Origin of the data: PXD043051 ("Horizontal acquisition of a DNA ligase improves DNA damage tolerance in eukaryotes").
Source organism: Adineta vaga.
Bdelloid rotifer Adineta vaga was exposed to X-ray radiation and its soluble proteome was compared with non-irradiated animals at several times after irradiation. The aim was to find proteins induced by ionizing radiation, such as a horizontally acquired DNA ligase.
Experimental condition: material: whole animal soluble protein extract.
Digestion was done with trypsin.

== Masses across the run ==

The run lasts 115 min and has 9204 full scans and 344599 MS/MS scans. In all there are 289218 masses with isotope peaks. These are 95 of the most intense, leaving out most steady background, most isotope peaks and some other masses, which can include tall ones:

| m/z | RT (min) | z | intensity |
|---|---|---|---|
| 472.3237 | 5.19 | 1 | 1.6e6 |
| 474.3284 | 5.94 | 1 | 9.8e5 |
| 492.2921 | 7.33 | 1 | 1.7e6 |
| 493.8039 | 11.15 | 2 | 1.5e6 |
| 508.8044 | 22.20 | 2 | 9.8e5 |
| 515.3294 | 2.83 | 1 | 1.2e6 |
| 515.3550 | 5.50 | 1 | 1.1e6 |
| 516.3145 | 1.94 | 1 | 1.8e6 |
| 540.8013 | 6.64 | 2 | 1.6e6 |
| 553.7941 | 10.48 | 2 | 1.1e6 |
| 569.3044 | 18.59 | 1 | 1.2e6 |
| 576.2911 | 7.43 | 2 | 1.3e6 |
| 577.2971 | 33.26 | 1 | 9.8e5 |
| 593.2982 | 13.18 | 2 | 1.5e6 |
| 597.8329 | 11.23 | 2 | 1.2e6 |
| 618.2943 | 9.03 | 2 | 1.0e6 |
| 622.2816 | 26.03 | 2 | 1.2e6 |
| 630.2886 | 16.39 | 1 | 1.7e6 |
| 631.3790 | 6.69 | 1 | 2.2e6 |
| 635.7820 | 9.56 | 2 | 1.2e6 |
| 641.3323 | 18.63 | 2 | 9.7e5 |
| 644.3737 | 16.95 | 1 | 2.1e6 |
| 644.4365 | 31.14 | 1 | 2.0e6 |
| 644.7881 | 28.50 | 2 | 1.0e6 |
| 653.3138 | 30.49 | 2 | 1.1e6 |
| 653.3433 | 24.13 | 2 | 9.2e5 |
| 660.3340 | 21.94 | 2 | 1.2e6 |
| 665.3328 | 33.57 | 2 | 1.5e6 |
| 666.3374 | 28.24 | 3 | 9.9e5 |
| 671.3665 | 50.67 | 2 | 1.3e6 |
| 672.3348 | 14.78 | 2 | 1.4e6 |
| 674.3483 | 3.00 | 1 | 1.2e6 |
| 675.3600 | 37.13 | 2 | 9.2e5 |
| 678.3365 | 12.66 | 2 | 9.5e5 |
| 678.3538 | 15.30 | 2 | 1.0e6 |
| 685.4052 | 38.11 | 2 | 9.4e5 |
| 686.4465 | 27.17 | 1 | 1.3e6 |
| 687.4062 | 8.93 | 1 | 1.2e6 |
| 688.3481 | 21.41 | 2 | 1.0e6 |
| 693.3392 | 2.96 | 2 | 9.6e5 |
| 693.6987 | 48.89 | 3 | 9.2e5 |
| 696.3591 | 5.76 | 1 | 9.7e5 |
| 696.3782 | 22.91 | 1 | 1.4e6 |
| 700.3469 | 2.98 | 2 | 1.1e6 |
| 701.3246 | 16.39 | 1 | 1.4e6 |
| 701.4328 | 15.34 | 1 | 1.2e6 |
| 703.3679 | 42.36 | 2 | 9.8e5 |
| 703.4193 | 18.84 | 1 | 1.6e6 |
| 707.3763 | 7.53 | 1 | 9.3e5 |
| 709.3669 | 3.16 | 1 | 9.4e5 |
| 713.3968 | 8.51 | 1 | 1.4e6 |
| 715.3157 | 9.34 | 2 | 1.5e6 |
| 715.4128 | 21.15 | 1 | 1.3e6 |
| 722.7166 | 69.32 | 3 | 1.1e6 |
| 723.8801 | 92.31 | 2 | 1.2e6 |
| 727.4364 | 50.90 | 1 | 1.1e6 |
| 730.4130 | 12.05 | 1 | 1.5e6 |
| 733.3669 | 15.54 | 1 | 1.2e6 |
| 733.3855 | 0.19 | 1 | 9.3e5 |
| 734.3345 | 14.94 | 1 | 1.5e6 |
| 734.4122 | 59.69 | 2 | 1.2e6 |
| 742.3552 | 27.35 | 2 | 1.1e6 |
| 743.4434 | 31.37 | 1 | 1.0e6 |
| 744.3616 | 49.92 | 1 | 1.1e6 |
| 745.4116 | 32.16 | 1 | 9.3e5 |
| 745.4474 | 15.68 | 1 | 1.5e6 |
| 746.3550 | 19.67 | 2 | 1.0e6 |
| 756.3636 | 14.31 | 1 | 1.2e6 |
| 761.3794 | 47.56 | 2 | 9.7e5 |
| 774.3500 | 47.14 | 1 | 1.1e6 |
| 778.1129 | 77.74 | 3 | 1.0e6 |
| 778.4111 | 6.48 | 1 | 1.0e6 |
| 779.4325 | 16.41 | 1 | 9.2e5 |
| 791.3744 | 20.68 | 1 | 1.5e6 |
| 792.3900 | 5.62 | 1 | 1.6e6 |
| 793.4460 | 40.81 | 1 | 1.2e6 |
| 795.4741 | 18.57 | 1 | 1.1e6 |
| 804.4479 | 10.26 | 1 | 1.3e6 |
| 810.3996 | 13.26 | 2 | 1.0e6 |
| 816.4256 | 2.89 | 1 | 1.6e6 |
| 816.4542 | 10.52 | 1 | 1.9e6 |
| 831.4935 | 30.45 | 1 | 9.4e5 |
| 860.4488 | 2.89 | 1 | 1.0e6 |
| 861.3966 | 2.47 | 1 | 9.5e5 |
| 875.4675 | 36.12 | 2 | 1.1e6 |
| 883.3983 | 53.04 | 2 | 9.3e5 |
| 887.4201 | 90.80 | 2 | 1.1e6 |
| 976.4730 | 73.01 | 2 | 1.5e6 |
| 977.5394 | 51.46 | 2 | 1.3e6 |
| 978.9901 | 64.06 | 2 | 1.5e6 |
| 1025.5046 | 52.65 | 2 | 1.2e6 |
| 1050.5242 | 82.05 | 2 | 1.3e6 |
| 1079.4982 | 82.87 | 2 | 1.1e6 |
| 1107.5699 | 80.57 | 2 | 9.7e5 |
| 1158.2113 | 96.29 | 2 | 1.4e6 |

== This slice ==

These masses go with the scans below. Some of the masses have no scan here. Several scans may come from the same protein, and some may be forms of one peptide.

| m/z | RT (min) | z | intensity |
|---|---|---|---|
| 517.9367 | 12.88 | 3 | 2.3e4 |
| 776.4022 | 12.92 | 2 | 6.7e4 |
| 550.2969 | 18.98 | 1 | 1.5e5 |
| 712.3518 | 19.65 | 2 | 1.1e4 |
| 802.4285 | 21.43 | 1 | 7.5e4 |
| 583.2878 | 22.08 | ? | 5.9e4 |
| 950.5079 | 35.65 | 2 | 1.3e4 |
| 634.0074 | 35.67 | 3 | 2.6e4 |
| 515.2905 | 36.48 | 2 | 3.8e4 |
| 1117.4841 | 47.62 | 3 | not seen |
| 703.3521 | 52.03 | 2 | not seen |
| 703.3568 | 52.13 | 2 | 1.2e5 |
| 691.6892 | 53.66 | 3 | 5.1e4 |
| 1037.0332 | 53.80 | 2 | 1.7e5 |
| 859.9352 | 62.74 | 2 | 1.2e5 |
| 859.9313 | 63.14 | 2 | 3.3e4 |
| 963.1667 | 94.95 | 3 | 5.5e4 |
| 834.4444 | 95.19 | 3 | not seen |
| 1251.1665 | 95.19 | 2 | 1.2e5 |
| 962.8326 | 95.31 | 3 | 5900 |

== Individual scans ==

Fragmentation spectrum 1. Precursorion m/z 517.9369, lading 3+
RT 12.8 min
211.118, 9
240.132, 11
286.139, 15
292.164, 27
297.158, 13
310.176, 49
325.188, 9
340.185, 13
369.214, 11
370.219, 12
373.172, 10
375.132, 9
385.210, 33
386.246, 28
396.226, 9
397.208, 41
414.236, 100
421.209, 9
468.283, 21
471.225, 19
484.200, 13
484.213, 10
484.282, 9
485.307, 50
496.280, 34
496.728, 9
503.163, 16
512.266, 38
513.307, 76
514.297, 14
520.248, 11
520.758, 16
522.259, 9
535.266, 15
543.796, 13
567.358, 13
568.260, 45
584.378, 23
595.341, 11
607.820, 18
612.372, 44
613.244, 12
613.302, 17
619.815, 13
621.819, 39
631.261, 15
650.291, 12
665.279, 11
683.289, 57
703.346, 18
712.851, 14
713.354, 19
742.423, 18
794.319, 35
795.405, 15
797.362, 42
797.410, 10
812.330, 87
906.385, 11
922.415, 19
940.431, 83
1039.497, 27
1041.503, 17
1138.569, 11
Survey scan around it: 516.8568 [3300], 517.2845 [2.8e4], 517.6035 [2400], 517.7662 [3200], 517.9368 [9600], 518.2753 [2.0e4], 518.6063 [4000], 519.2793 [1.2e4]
Match: KGEVVVKEDEEYK, probability 0.99
Assignments: 286.139 is int(GEV); 292.164 is y2-H2O; 297.158 is b3-H2O; 310.176 is y2; 373.172 is int(KED); 385.210 is int(GEVV); 396.226 is b4-H2O; 397.208 is b4-NH3; 414.236 is b4; 421.209 is y3-H2O; 485.307 is a5; 496.280 is b5-NH3; 503.163 is int(EDEE); 512.266 is parent-NH3+++; 513.307 is b5; 520.248 is y8++; 568.260 is y4; 584.378 is a6; 595.341 is b6-NH3; 612.372 is b6; 613.302 is b11-NH3++; 621.819 is b11++; 665.279 is y5-H2O; 683.289 is y5; 703.346 is b12++; 794.319 is y6-H2O; 812.330 is y6; 922.415 is y7-H2O; 940.431 is y7; 1039.497 is y8; 1138.569 is y9

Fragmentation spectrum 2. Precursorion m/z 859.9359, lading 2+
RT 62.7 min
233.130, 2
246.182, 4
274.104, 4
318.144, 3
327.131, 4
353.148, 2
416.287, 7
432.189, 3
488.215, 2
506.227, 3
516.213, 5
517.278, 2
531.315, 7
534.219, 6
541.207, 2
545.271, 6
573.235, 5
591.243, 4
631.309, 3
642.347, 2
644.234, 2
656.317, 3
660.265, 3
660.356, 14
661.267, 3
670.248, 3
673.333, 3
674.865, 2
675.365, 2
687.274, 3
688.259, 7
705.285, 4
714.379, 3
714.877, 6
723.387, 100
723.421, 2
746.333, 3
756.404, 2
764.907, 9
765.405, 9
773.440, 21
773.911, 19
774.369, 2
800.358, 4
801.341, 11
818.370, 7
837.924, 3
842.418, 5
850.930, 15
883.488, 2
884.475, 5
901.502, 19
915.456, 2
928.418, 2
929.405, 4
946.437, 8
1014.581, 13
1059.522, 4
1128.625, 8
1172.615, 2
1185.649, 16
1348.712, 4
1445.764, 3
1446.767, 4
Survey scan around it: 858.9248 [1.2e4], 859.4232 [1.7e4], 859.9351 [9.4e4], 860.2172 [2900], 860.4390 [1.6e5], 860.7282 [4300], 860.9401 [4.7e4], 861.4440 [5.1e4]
Match: no reliable match

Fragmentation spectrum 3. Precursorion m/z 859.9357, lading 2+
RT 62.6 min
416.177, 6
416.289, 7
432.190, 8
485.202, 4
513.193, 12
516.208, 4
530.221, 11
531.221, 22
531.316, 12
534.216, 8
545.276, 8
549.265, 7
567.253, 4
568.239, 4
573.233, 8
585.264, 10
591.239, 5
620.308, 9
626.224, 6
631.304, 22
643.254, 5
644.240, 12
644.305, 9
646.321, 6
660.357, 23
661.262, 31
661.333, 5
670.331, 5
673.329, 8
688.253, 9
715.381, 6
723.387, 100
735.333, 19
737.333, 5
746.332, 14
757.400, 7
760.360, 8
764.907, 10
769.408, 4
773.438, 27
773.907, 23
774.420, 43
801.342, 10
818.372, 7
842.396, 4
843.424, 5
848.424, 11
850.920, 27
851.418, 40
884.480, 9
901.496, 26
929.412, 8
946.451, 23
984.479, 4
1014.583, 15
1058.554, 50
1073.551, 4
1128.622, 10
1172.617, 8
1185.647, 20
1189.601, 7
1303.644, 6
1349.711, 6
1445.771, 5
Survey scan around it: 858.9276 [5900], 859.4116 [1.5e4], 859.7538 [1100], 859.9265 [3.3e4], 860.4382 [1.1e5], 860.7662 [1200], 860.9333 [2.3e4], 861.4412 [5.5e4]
Match: not identified

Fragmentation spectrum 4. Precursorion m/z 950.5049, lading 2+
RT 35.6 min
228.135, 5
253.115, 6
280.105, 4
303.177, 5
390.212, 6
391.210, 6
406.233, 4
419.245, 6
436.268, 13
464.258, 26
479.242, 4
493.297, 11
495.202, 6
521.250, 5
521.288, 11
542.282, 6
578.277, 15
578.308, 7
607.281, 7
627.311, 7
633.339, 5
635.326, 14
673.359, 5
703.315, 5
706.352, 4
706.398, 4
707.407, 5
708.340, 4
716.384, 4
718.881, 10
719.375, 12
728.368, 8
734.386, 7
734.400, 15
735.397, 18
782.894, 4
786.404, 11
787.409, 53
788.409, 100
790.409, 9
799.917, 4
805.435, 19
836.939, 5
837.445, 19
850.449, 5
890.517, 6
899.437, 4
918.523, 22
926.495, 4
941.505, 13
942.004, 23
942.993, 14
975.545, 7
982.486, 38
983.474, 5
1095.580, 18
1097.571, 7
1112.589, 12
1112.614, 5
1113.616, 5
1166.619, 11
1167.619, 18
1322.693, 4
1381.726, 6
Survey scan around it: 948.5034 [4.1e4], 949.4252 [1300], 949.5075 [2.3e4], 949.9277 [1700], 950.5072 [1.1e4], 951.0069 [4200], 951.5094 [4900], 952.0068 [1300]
Match: LNVHGGGVALGHPIGMSGAR, probability 0.99
Assignments: 228.135 is b2; 303.177 is y3; 390.212 is y4; 436.268 is a4; 464.258 is b4; 521.250 is y5; 521.288 is b5; 578.277 is y6; 578.308 is b6; 633.339 is y13++; 635.326 is b7; 706.398 is a8; 716.384 is b8-H2O; 718.881 is y16++; 734.400 is b8; 787.409 is y17++; 788.409 is y8; 790.409 is b17-H2O++; 805.435 is b9; 836.939 is y18++; 918.523 is b10; 941.505 is parent-H2O++; 942.004 is parent-NH3++; 975.545 is b11; 982.486 is y10; 1095.580 is y11; 1112.589 is b12; 1166.619 is y12; 1322.693 is y14

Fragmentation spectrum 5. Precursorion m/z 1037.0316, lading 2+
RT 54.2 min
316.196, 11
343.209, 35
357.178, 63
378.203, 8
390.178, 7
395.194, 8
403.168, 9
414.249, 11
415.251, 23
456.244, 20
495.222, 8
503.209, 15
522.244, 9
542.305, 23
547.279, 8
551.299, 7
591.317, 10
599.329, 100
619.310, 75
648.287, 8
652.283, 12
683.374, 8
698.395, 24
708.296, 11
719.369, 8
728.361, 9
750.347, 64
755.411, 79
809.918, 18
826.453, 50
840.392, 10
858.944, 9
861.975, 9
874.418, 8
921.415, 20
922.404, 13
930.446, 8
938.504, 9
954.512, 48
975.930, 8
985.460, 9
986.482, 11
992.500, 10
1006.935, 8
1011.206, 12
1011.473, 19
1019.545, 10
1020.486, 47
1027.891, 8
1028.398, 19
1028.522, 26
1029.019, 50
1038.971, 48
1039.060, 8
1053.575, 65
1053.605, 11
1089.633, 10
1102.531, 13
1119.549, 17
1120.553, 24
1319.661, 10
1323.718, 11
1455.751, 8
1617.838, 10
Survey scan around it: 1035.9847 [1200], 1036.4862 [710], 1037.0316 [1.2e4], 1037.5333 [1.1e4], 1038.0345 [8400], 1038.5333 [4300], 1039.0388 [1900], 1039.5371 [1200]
Match: VQEVYMGNVVQAGVGQAPAR, probability 0.99
Assignments: 343.209 is y3; 357.178 is b3; 414.249 is y4; 456.244 is b4; 542.305 is y5; 591.317 is a5; 599.329 is y6; 619.310 is b5; 698.395 is y7; 719.369 is y15-NH3++; 750.347 is b6; 755.411 is y8; 826.453 is y9; 858.944 is y17++; 921.415 is b8; 954.512 is y10; 1020.486 is b9; 1028.522 is parent-NH3++; 1029.019 is parent-NH3++ isotope; 1053.575 is y11; 1102.531 is b10-NH3; 1119.549 is b10; 1323.718 is y14; 1617.838 is y16

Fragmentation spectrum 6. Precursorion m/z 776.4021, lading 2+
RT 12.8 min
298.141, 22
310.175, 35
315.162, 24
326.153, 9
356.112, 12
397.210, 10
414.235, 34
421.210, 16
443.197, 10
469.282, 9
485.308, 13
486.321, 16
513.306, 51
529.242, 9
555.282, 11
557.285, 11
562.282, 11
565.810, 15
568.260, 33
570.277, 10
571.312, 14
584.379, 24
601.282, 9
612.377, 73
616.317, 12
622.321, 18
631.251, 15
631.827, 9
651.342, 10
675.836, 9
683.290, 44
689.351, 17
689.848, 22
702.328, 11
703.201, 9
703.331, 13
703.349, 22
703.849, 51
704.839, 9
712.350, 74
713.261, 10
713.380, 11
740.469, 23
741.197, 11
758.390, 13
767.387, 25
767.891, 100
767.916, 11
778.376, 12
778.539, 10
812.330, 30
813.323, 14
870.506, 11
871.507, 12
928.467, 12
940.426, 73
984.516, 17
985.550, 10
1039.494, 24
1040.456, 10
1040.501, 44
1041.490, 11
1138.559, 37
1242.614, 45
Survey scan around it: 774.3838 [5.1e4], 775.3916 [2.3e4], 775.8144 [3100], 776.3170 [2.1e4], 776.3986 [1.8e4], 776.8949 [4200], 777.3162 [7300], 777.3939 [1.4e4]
The same neutral mass as scan 1, in a different charge state and at about the same time. Recurring here: that scan's b12++, y2, y4, y5, y6, y7, y8 and y9.
Match: KGEVVVKEDEEYK, probability 0.99
Assignments: 298.141 is b3-NH3; 310.175 is y2; 315.162 is b3; 397.210 is b4-NH3; 414.235 is b4; 421.210 is y3-H2O; 485.308 is a5; 513.306 is b5; 557.285 is b10++; 568.260 is y4; 584.379 is a6; 612.377 is b6; 683.290 is y5; 703.349 is b12++; 703.849 is y12-NH3++; 712.350 is y12++; 740.469 is b7; 767.387 is parent-H2O++; 767.891 is parent-NH3++; 812.330 is y6; 940.426 is y7; 1039.494 is y8; 1138.559 is y9; 1242.614 is b11

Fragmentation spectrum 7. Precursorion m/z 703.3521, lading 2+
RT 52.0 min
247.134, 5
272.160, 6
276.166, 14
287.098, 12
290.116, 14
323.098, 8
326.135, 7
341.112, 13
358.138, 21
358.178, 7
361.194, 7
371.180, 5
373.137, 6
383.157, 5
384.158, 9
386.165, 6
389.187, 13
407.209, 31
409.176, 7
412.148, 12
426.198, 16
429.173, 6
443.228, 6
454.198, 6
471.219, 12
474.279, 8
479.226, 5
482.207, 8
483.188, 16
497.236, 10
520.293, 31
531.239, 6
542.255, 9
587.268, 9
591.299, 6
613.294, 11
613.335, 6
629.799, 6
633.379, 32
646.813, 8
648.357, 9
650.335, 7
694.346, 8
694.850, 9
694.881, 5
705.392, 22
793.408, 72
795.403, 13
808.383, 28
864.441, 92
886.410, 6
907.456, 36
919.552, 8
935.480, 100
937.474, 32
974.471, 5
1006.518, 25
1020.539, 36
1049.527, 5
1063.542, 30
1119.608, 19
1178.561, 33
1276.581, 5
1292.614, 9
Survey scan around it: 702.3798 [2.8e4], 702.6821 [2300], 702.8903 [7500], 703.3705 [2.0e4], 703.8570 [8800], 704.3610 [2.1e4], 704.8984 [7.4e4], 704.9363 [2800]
Match: INDGAAAC(+57.02)LLMTR, probability 0.99
Assignments: 276.166 is y2; 287.098 is int(NDG); 326.135 is b3-NH3; 358.138 is int(NDGA); 383.157 is b4-NH3; 407.209 is y3; 443.228 is a5; 454.198 is b5-NH3; 471.219 is b5; 520.293 is y4; 542.255 is b6; 613.294 is b7; 633.379 is y5; 646.813 is y12++; 694.346 is parent-H2O++; 694.850 is parent-NH3++; 793.408 is y6; 864.441 is y7; 886.410 is b9; 935.480 is y8; 1006.518 is y9; 1063.542 is y10; 1178.561 is y11; 1292.614 is y12

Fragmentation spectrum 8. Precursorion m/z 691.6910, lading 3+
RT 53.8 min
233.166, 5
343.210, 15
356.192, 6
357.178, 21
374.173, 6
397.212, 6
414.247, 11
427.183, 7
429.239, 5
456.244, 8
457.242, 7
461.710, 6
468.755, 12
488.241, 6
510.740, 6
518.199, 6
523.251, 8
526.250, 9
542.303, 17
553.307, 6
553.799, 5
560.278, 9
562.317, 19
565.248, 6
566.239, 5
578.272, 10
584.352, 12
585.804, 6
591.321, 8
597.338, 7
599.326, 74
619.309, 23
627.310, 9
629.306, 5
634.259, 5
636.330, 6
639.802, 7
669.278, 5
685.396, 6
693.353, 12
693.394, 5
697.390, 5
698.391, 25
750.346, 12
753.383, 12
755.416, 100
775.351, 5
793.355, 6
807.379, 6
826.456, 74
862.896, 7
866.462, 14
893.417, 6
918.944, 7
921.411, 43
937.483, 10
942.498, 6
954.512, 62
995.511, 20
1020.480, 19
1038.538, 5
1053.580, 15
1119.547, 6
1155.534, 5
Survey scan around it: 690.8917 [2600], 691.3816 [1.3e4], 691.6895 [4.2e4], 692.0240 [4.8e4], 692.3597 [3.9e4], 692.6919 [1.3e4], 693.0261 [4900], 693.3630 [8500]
The same neutral mass as scan 5, in a different charge state and at about the same time. Shared peaks include that scan's y4, y5, y6, y7, y8, y9, y10 and y11.
Match: VQEVYMGNVVQAGVGQAPAR, probability 0.99
Assignments: 343.210 is y3; 356.192 is int(VQAG); 357.178 is b3; 397.212 is y4-NH3; 414.247 is y4; 456.244 is b4; 542.303 is y5; 599.326 is y6; 619.309 is b5; 698.391 is y7; 750.346 is b6; 755.416 is y8; 807.379 is b7; 826.456 is y9; 893.417 is a8; 921.411 is b8; 937.483 is y10-NH3; 954.512 is y10; 1020.480 is b9; 1053.580 is y11; 1119.547 is b10

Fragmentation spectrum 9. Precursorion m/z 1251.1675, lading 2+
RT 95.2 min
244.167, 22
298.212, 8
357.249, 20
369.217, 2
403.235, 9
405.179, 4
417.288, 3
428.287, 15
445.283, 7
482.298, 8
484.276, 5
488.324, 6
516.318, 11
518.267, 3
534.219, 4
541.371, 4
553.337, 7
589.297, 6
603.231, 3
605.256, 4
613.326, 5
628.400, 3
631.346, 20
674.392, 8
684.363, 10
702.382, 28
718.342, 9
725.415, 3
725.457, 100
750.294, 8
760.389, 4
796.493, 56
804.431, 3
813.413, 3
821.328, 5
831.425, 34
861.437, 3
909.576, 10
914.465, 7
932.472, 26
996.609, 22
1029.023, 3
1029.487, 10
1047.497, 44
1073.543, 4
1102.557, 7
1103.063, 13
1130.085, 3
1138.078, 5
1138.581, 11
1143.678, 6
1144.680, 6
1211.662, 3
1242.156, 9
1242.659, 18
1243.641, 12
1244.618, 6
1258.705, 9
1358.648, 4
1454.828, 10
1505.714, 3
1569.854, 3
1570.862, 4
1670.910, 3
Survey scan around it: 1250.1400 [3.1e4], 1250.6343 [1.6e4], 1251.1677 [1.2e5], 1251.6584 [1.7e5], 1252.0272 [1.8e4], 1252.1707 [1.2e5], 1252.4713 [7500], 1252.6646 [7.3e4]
Match: IIAFADAETDPVDFSIAPSLAIPK, probability 0.99
Assignments: 244.167 is y2; 298.212 is b3; 357.249 is y3; 403.235 is int(IAFA); 405.179 is int(AFAD); 417.288 is a4; 428.287 is y4; 445.283 is b4; 482.298 is int(PSLAI); 488.324 is a5; 516.318 is b5; 541.371 is y5; 628.400 is y6; 631.346 is b6; 674.392 is a7; 702.382 is b7; 725.457 is y7; 796.493 is y8; 813.413 is b8-H2O; 831.425 is b8; 909.576 is y9; 914.465 is b9-H2O; 932.472 is b9; 996.609 is y10; 1029.023 is y20++; 1029.487 is b10-H2O; 1047.497 is b10; 1102.557 is y21++; 1103.063 is y21++ isotope; 1138.078 is y22++; 1138.581 is y22++ isotope; 1143.678 is y11; 1144.680 is y11 isotope; 1242.156 is parent-H2O++; 1242.659 is parent-NH3++; 1258.705 is y12; 1358.648 is b13; 1454.828 is y14; 1505.714 is b14; 1569.854 is y15; 1570.862 is y15 isotope; 1670.910 is y16

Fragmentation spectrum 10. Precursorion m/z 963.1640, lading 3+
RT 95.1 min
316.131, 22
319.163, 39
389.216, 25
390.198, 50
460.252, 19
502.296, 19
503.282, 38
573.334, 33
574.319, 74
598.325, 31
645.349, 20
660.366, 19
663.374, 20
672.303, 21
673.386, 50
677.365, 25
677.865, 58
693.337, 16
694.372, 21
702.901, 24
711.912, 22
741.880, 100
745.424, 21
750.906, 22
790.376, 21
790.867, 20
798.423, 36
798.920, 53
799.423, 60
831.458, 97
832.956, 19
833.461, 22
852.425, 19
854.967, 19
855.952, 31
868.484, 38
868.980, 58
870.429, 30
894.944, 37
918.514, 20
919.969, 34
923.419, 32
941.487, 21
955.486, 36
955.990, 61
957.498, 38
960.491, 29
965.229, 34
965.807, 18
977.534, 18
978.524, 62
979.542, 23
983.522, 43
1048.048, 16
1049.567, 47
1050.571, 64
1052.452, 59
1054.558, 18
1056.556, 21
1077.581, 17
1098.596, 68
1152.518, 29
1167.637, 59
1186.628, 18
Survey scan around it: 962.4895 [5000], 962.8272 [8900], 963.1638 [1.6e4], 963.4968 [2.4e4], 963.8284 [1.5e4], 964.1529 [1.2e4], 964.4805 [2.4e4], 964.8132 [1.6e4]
Match: LANVNKDDIALWEINEAFSAVALAN(+0.98)GK, probability 0.90
Assignments: 316.131 is int(WE); 319.163 is y3; 390.198 is y4; 503.282 is y5; 574.319 is y6; 673.386 is y7; 677.365 is b12++; 694.372 is y14-H2O++; 741.880 is b13++; 798.423 is b14++; 798.920 is b14++ isotope; 799.423 is b14++ 2nd isotope; 831.458 is y9; 852.425 is b8-H2O; 870.429 is b8; 919.969 is b16++; 955.486 is b17++; 955.990 is b17++ isotope; 957.498 is parent-NH3+++; 978.524 is y10; 983.522 is b9; 1049.567 is y11; 1054.558 is b10; 1167.637 is b11

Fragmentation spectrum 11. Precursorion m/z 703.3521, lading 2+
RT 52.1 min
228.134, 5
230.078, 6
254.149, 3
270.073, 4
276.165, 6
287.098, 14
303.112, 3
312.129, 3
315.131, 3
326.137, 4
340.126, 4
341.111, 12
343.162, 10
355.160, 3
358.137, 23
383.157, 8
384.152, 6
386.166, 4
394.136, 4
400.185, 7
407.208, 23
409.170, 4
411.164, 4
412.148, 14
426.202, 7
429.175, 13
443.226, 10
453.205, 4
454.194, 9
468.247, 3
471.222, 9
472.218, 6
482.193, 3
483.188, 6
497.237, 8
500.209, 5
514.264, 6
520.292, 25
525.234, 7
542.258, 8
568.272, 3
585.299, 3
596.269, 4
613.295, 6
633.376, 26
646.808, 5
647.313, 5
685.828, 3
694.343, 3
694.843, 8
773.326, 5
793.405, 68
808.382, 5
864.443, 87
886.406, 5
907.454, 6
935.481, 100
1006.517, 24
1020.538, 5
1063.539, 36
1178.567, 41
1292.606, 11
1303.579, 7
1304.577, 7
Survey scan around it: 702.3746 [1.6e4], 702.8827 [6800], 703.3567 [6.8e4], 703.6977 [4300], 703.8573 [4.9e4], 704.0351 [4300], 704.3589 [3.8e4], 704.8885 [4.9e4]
The same precursor as scan 7 and at about the same time. Recurring here: that scan's y6, y7, y8, y9, y10, y11, y12 and y12++.
Match: INDGAAAC(+57.02)LLMTR, probability 0.99
Assignments: 228.134 is b2; 230.078 is int(ND); 276.165 is y2; 287.098 is int(NDG); 303.112 is int(AAC(+57.02)); 315.131 is int(DGAA); 326.137 is b3-NH3; 343.162 is b3; 358.137 is int(NDGA); 383.157 is b4-NH3; 400.185 is b4; 407.208 is y3; 443.226 is a5; 453.205 is b5-H2O; 454.194 is b5-NH3; 468.247 is y8++; 471.222 is b5; 514.264 is a6; 520.292 is y4; 525.234 is b6-NH3; 542.258 is b6; 585.299 is a7; 596.269 is b7-NH3; 613.295 is b7; 633.376 is y5; 646.808 is y12++; 647.313 is y12++ isotope; 694.343 is parent-H2O++; 694.843 is parent-NH3++; 773.326 is b8; 793.405 is y6; 864.443 is y7; 886.406 is b9; 935.481 is y8; 1006.517 is y9; 1063.539 is y10; 1178.567 is y11; 1292.606 is y12

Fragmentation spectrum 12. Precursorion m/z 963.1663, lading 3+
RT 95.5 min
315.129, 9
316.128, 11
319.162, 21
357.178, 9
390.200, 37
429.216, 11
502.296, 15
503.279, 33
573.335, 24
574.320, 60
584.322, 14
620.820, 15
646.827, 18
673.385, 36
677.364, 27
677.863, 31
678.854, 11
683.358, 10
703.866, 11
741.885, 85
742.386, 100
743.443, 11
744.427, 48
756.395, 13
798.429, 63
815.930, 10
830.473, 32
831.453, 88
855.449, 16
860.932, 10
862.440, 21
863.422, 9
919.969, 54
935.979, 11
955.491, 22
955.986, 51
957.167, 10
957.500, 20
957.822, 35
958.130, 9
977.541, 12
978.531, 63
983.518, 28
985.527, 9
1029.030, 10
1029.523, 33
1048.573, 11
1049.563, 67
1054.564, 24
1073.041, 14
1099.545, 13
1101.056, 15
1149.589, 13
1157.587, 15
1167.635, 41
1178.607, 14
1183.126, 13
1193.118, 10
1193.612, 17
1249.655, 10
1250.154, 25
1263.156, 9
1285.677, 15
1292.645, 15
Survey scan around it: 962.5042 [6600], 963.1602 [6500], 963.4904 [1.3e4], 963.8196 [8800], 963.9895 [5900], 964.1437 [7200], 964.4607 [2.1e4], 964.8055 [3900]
The same precursor as scan 10 and at about the same time. Recurring here: scan 10's y3, y4, y5, y6, y7, y9, y10 and y11.
Match: LANVNKDDIALWEINEAFSAVALAN(+0.98)GK, probability 0.95
Assignments: 315.129 is int(NEA); 316.128 is int(WE); 319.162 is y3; 357.178 is int(EIN); 390.200 is y4; 429.216 is int(LWE); 503.279 is y5; 574.320 is y6; 584.322 is b11++; 646.827 is y13++; 673.385 is y7; 677.364 is b12++; 677.863 is b12++ isotope; 741.885 is b13++; 742.386 is b13++ isotope; 744.427 is y8; 798.429 is b14++; 831.453 is y9; 855.449 is b15++; 860.932 is y16++; 919.969 is b16++; 955.491 is b17++; 957.167 is parent-H2O+++; 957.500 is parent-NH3+++; 978.531 is y10; 983.518 is b9; 1029.030 is b18++; 1049.563 is y11; 1054.564 is b10; 1099.545 is b20-NH3++; 1157.587 is b21++; 1167.635 is b11; 1178.607 is y12; 1193.118 is b22++; 1193.612 is b22++ isotope; 1249.655 is b23++; 1250.154 is b23++ isotope; 1292.645 is y13

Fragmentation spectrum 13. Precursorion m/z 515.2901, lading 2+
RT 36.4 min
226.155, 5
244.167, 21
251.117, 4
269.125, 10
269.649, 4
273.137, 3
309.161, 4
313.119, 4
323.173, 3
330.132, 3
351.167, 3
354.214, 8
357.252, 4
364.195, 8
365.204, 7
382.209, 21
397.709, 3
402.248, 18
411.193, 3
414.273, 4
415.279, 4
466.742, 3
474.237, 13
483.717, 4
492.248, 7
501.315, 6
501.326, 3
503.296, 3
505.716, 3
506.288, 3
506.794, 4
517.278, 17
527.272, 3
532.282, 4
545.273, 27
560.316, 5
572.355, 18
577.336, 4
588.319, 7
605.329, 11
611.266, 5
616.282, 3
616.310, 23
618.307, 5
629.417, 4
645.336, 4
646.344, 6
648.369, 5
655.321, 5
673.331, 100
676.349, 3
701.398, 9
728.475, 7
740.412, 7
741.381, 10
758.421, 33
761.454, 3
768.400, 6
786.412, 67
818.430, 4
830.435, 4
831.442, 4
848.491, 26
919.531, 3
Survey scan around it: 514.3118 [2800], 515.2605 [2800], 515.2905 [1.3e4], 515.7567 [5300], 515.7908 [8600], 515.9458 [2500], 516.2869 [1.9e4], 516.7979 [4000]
Match: no peptide assigned

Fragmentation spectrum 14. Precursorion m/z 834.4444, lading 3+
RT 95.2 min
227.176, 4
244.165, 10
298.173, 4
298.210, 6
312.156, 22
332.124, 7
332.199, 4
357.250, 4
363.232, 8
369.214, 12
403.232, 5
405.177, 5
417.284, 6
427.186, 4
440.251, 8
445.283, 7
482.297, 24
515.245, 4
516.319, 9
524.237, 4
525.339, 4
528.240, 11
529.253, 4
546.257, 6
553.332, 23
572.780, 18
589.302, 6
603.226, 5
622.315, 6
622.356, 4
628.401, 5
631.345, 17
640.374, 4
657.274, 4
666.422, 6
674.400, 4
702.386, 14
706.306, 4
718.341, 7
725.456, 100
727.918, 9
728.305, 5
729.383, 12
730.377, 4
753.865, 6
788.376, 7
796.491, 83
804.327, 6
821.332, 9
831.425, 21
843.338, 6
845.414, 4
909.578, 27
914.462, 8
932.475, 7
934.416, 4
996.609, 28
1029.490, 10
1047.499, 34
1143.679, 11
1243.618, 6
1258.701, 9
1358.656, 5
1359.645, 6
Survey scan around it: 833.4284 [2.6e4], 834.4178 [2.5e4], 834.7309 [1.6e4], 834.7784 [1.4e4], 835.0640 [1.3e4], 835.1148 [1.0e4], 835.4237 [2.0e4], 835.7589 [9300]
The same neutral mass as scan 9, at another charge and at about the same time. Shared peaks include scan 9's y3, y6, y7, y8, y9, y10, y11 and y12.
Match: IIAFADAETDPVDFSIAPSLAIPK, probability 0.99
Assignments: 227.176 is b2; 244.165 is y2; 298.210 is b3; 312.156 is int(DPV); 332.199 is int(IAF); 357.250 is y3; 363.232 is y7++; 369.214 is int(SIAP); 403.232 is int(IAFA); 405.177 is int(AFAD); 417.284 is a4; 427.186 is int(DPVD); 445.283 is b4; 482.297 is int(PSLAI); 516.319 is b5; 546.257 is int(PVDFS); 628.401 is y6; 631.345 is b6; 702.386 is b7; 725.456 is y7; 727.918 is y14++; 796.491 is y8; 831.425 is b8; 909.578 is y9; 914.462 is b9-H2O; 932.475 is b9; 996.609 is y10; 1029.490 is b10-H2O; 1047.499 is b10; 1143.679 is y11; 1243.618 is b12; 1258.701 is y12; 1358.656 is b13

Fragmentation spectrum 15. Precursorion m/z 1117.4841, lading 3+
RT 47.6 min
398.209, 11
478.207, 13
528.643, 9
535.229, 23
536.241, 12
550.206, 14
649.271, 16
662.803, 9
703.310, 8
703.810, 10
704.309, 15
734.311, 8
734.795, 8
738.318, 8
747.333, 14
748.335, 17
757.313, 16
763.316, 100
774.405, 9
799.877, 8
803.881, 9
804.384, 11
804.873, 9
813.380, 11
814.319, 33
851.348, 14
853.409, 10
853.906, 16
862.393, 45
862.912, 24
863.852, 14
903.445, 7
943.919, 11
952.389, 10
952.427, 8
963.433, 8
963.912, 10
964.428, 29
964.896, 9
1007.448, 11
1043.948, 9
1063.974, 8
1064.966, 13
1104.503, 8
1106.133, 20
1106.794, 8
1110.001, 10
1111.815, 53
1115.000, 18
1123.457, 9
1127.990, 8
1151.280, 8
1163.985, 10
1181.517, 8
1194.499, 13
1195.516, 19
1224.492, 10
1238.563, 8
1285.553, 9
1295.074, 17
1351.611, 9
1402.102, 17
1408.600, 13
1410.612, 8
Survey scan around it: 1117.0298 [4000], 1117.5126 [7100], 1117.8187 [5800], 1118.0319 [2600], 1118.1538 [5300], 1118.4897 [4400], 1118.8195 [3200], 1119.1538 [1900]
Match: no confident match

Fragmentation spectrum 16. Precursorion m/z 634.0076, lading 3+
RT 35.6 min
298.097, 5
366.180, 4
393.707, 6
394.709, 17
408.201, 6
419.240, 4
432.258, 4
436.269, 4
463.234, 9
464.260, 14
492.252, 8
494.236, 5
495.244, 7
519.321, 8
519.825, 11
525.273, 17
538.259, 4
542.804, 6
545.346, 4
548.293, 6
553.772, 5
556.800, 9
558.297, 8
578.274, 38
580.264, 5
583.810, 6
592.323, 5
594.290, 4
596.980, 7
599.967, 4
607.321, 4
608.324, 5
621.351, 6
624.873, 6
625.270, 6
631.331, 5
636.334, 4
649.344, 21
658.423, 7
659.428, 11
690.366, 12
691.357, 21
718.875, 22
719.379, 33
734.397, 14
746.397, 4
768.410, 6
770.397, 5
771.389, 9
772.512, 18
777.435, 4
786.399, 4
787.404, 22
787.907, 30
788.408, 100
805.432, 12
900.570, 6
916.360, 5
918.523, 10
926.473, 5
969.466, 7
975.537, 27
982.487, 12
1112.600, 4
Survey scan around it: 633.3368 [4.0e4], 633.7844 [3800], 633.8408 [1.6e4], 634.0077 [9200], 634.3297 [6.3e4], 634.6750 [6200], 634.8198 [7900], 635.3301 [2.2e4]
The same neutral mass as scan 4, at another charge and at about the same time. The peaks in common include that scan's b10, b11, b12, y6, y8, y10, y16++ and y17++.
Match: LNVHGGGVALGHPIGMSGAR, probability 0.99
Assignments: 394.709 is y8++; 408.201 is int(NVHG); 436.269 is a4; 463.234 is y9++; 464.260 is b4; 525.273 is y17+++; 548.293 is y11++; 556.800 is b12++; 558.297 is y18+++; 578.274 is y6; 583.810 is y12++; 690.366 is y15++; 691.357 is y7; 718.875 is y16++; 719.379 is y16++ isotope; 734.397 is b8; 770.397 is y8-H2O; 771.389 is y8-NH3; 777.435 is a9; 787.404 is y17++; 787.907 is y17++ isotope; 788.408 is y8; 805.432 is b9; 918.523 is b10; 975.537 is b11; 982.487 is y10; 1112.600 is b12

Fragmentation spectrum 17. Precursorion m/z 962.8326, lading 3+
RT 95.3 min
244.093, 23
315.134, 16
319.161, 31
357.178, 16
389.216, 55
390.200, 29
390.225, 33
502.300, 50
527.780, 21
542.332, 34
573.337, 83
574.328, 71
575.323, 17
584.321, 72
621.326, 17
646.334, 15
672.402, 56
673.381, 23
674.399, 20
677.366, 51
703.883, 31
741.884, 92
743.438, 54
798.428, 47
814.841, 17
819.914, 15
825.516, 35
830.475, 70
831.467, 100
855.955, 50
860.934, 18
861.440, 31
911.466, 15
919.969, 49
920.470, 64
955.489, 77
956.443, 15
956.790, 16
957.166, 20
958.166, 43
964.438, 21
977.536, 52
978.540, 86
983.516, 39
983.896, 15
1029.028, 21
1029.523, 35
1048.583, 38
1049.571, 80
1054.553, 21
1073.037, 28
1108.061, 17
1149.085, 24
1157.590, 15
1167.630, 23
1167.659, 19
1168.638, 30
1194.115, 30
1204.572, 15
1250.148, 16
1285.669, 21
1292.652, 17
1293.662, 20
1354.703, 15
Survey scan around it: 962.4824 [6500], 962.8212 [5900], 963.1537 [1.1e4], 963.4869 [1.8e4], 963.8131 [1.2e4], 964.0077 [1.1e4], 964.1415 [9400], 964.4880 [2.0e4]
Against scan 10, this peptide measures about 0.99 Da lighter. Recurring here: that scan's b9, b10, b11, b12++, b13++, b14++, b16++ and b17++. Shifted by that mass: that scan's y5 to 502.300, y6 to 573.337, y7 to 672.402, y9 to 830.475, y10 to 977.536.
Match: LANVNKDDIALWEINEAFSAVALANGK, probability 0.99
Assignments: 244.093 is int(NE); 357.178 is int(EIN); 389.216 is y4; 502.300 is y5; 527.780 is b10++; 573.337 is y6; 575.323 is b11-H2O++; 584.321 is b11++; 646.334 is y13++; 672.402 is y7; 677.366 is b12++; 741.884 is b13++; 743.438 is y8; 798.428 is b14++; 830.475 is y9; 911.466 is b16-NH3++; 919.969 is b16++; 920.470 is b16++ isotope; 955.489 is b17++; 957.166 is parent-NH3+++; 977.536 is y10; 983.516 is b9; 1029.028 is b18++; 1029.523 is b18++ isotope; 1048.583 is y11; 1054.553 is b10; 1108.061 is b20++; 1149.085 is b21-NH3++; 1157.590 is b21++; 1167.630 is b11; 1168.638 is b11 isotope; 1285.669 is y24-H2O++

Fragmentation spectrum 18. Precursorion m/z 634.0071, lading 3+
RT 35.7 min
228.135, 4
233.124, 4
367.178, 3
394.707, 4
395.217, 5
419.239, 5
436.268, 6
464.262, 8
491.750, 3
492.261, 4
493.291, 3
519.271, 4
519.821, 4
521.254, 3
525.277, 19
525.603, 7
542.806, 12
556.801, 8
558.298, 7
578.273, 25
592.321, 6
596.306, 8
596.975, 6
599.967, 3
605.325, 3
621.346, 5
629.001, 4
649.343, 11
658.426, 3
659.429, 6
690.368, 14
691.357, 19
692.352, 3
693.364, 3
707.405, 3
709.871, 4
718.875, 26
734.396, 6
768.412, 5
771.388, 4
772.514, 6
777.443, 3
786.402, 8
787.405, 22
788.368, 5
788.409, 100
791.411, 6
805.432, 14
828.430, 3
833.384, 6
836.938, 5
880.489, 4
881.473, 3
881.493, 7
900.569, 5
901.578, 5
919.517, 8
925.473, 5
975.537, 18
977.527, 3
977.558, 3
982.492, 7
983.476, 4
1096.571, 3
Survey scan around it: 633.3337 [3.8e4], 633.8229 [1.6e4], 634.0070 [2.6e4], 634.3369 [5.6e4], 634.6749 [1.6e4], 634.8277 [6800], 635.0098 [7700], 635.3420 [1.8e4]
Same precursor as scan 16 and at about the same time. Shared peaks include that scan's y6, y7, y8, y8++, y10, y16++, y17++ and y18+++.
Match: LNVHGGGVALGHPIGMSGAR, probability 0.99
Assignments: 228.135 is b2; 394.707 is y8++; 436.268 is a4; 464.262 is b4; 491.750 is y10++; 521.254 is y5; 556.801 is b12++; 558.298 is y18+++; 578.273 is y6; 596.306 is y19+++; 605.325 is b13++; 691.357 is y7; 709.871 is y16-H2O++; 718.875 is y16++; 734.396 is b8; 771.388 is y8-NH3; 777.443 is a9; 787.405 is y17++; 788.409 is y8; 805.432 is b9; 828.430 is y18-NH3++; 836.938 is y18++; 925.473 is y9; 975.537 is b11; 982.492 is y10

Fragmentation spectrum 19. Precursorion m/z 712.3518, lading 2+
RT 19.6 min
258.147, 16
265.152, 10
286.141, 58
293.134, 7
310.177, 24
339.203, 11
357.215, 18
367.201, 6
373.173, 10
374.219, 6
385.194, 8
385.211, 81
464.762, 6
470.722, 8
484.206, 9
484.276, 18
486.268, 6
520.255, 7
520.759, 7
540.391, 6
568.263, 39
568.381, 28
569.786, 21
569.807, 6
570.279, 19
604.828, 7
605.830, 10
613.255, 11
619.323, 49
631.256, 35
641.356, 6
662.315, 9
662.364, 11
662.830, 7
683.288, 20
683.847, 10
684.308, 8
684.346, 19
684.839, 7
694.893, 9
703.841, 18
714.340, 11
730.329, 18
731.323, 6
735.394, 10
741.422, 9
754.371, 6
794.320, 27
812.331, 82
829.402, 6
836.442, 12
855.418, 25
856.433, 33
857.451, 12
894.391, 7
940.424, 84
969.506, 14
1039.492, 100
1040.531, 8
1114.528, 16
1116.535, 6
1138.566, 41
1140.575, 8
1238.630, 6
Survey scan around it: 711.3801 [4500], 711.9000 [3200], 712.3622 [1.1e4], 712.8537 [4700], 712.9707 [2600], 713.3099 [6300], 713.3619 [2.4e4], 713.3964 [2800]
Against scan 1, the neutral mass is about 128.10 Da lighter. Shared peaks include scan 1's y2, y4, y5, y6, y7, y8, y8++ and y9. Moved by the same mass: scan 1's b4 to 286.141 (b3 here), b5 to 385.211 (b4 here), b6 to 484.276 (b5 here).
Match: GEVVVKEDEEYK, probability 0.99
Assignments: 258.147 is a3; 286.141 is b3; 310.177 is y2; 357.215 is a4; 367.201 is b4-H2O; 373.173 is int(KED); 385.211 is b4; 470.722 is y7++; 484.276 is b5; 520.255 is y8++; 520.759 is y8++ isotope; 568.263 is y4; 569.786 is y9++; 619.323 is y10++; 683.288 is y5; 683.847 is y11++; 703.841 is parent-NH3++; 741.422 is b7; 794.320 is y6-H2O; 812.331 is y6; 856.433 is b8; 940.424 is y7; 1039.492 is y8; 1114.528 is b10; 1138.566 is y9

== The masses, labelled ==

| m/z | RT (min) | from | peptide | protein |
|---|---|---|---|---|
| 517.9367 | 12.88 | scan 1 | KGEVVVKEDEEYK | acetyl-CoA C-acetyltransferase (A0A814JCP3) |
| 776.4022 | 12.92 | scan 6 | KGEVVVKEDEEYK | acetyl-CoA C-acetyltransferase (A0A814JCP3) |
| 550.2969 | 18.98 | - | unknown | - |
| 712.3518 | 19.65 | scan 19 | GEVVVKEDEEYK | acetyl-CoA C-acetyltransferase (A0A814JCP3) |
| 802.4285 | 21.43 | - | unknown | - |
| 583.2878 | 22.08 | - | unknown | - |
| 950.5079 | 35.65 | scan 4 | LNVHGGGVALGHPIGMSGAR | acetyl-CoA C-acetyltransferase (A0A814JCP3) |
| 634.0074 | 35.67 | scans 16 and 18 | LNVHGGGVALGHPIGMSGAR | acetyl-CoA C-acetyltransferase (A0A814JCP3) |
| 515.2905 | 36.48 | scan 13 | unknown | - |
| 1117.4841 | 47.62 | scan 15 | unknown | - |
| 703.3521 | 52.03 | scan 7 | INDGAAAC(+57.02)LLMTR | acetyl-CoA C-acetyltransferase (A0A814JCP3) |
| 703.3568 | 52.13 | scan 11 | INDGAAAC(+57.02)LLMTR | acetyl-CoA C-acetyltransferase (A0A814JCP3) |
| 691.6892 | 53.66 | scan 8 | VQEVYMGNVVQAGVGQAPAR | acetyl-CoA C-acetyltransferase (A0A814JCP3) |
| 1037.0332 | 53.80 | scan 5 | VQEVYMGNVVQAGVGQAPAR | acetyl-CoA C-acetyltransferase (A0A814JCP3) |
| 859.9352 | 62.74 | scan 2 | unknown | - |
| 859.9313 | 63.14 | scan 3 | unknown | - |
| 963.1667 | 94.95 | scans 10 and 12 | LANVNKDDIALWEINEAFSAVALAN(+0.98)GK | acetyl-CoA C-acetyltransferase (A0A814JCP3) |
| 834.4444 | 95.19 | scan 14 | IIAFADAETDPVDFSIAPSLAIPK | acetyl-CoA C-acetyltransferase (A0A814JCP3) |
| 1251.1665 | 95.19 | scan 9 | IIAFADAETDPVDFSIAPSLAIPK | acetyl-CoA C-acetyltransferase (A0A814JCP3) |
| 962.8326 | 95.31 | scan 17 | LANVNKDDIALWEINEAFSAVALANGK | acetyl-CoA C-acetyltransferase (A0A814JCP3) |

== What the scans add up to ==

- Scans 1, 4, 5, 6, 7, 8, 9, 10, 11, 12, 14, 16, 17, 18 and 19: 7 peptides of acetyl-CoA C-acetyltransferase (EDS130_LOCUS16651, A0A814JCP3, Adineta ricciae). These scans cover residues 88-107, 246-258, 286-298, 312-335, 339-365 and 374-393 of its 427 residues.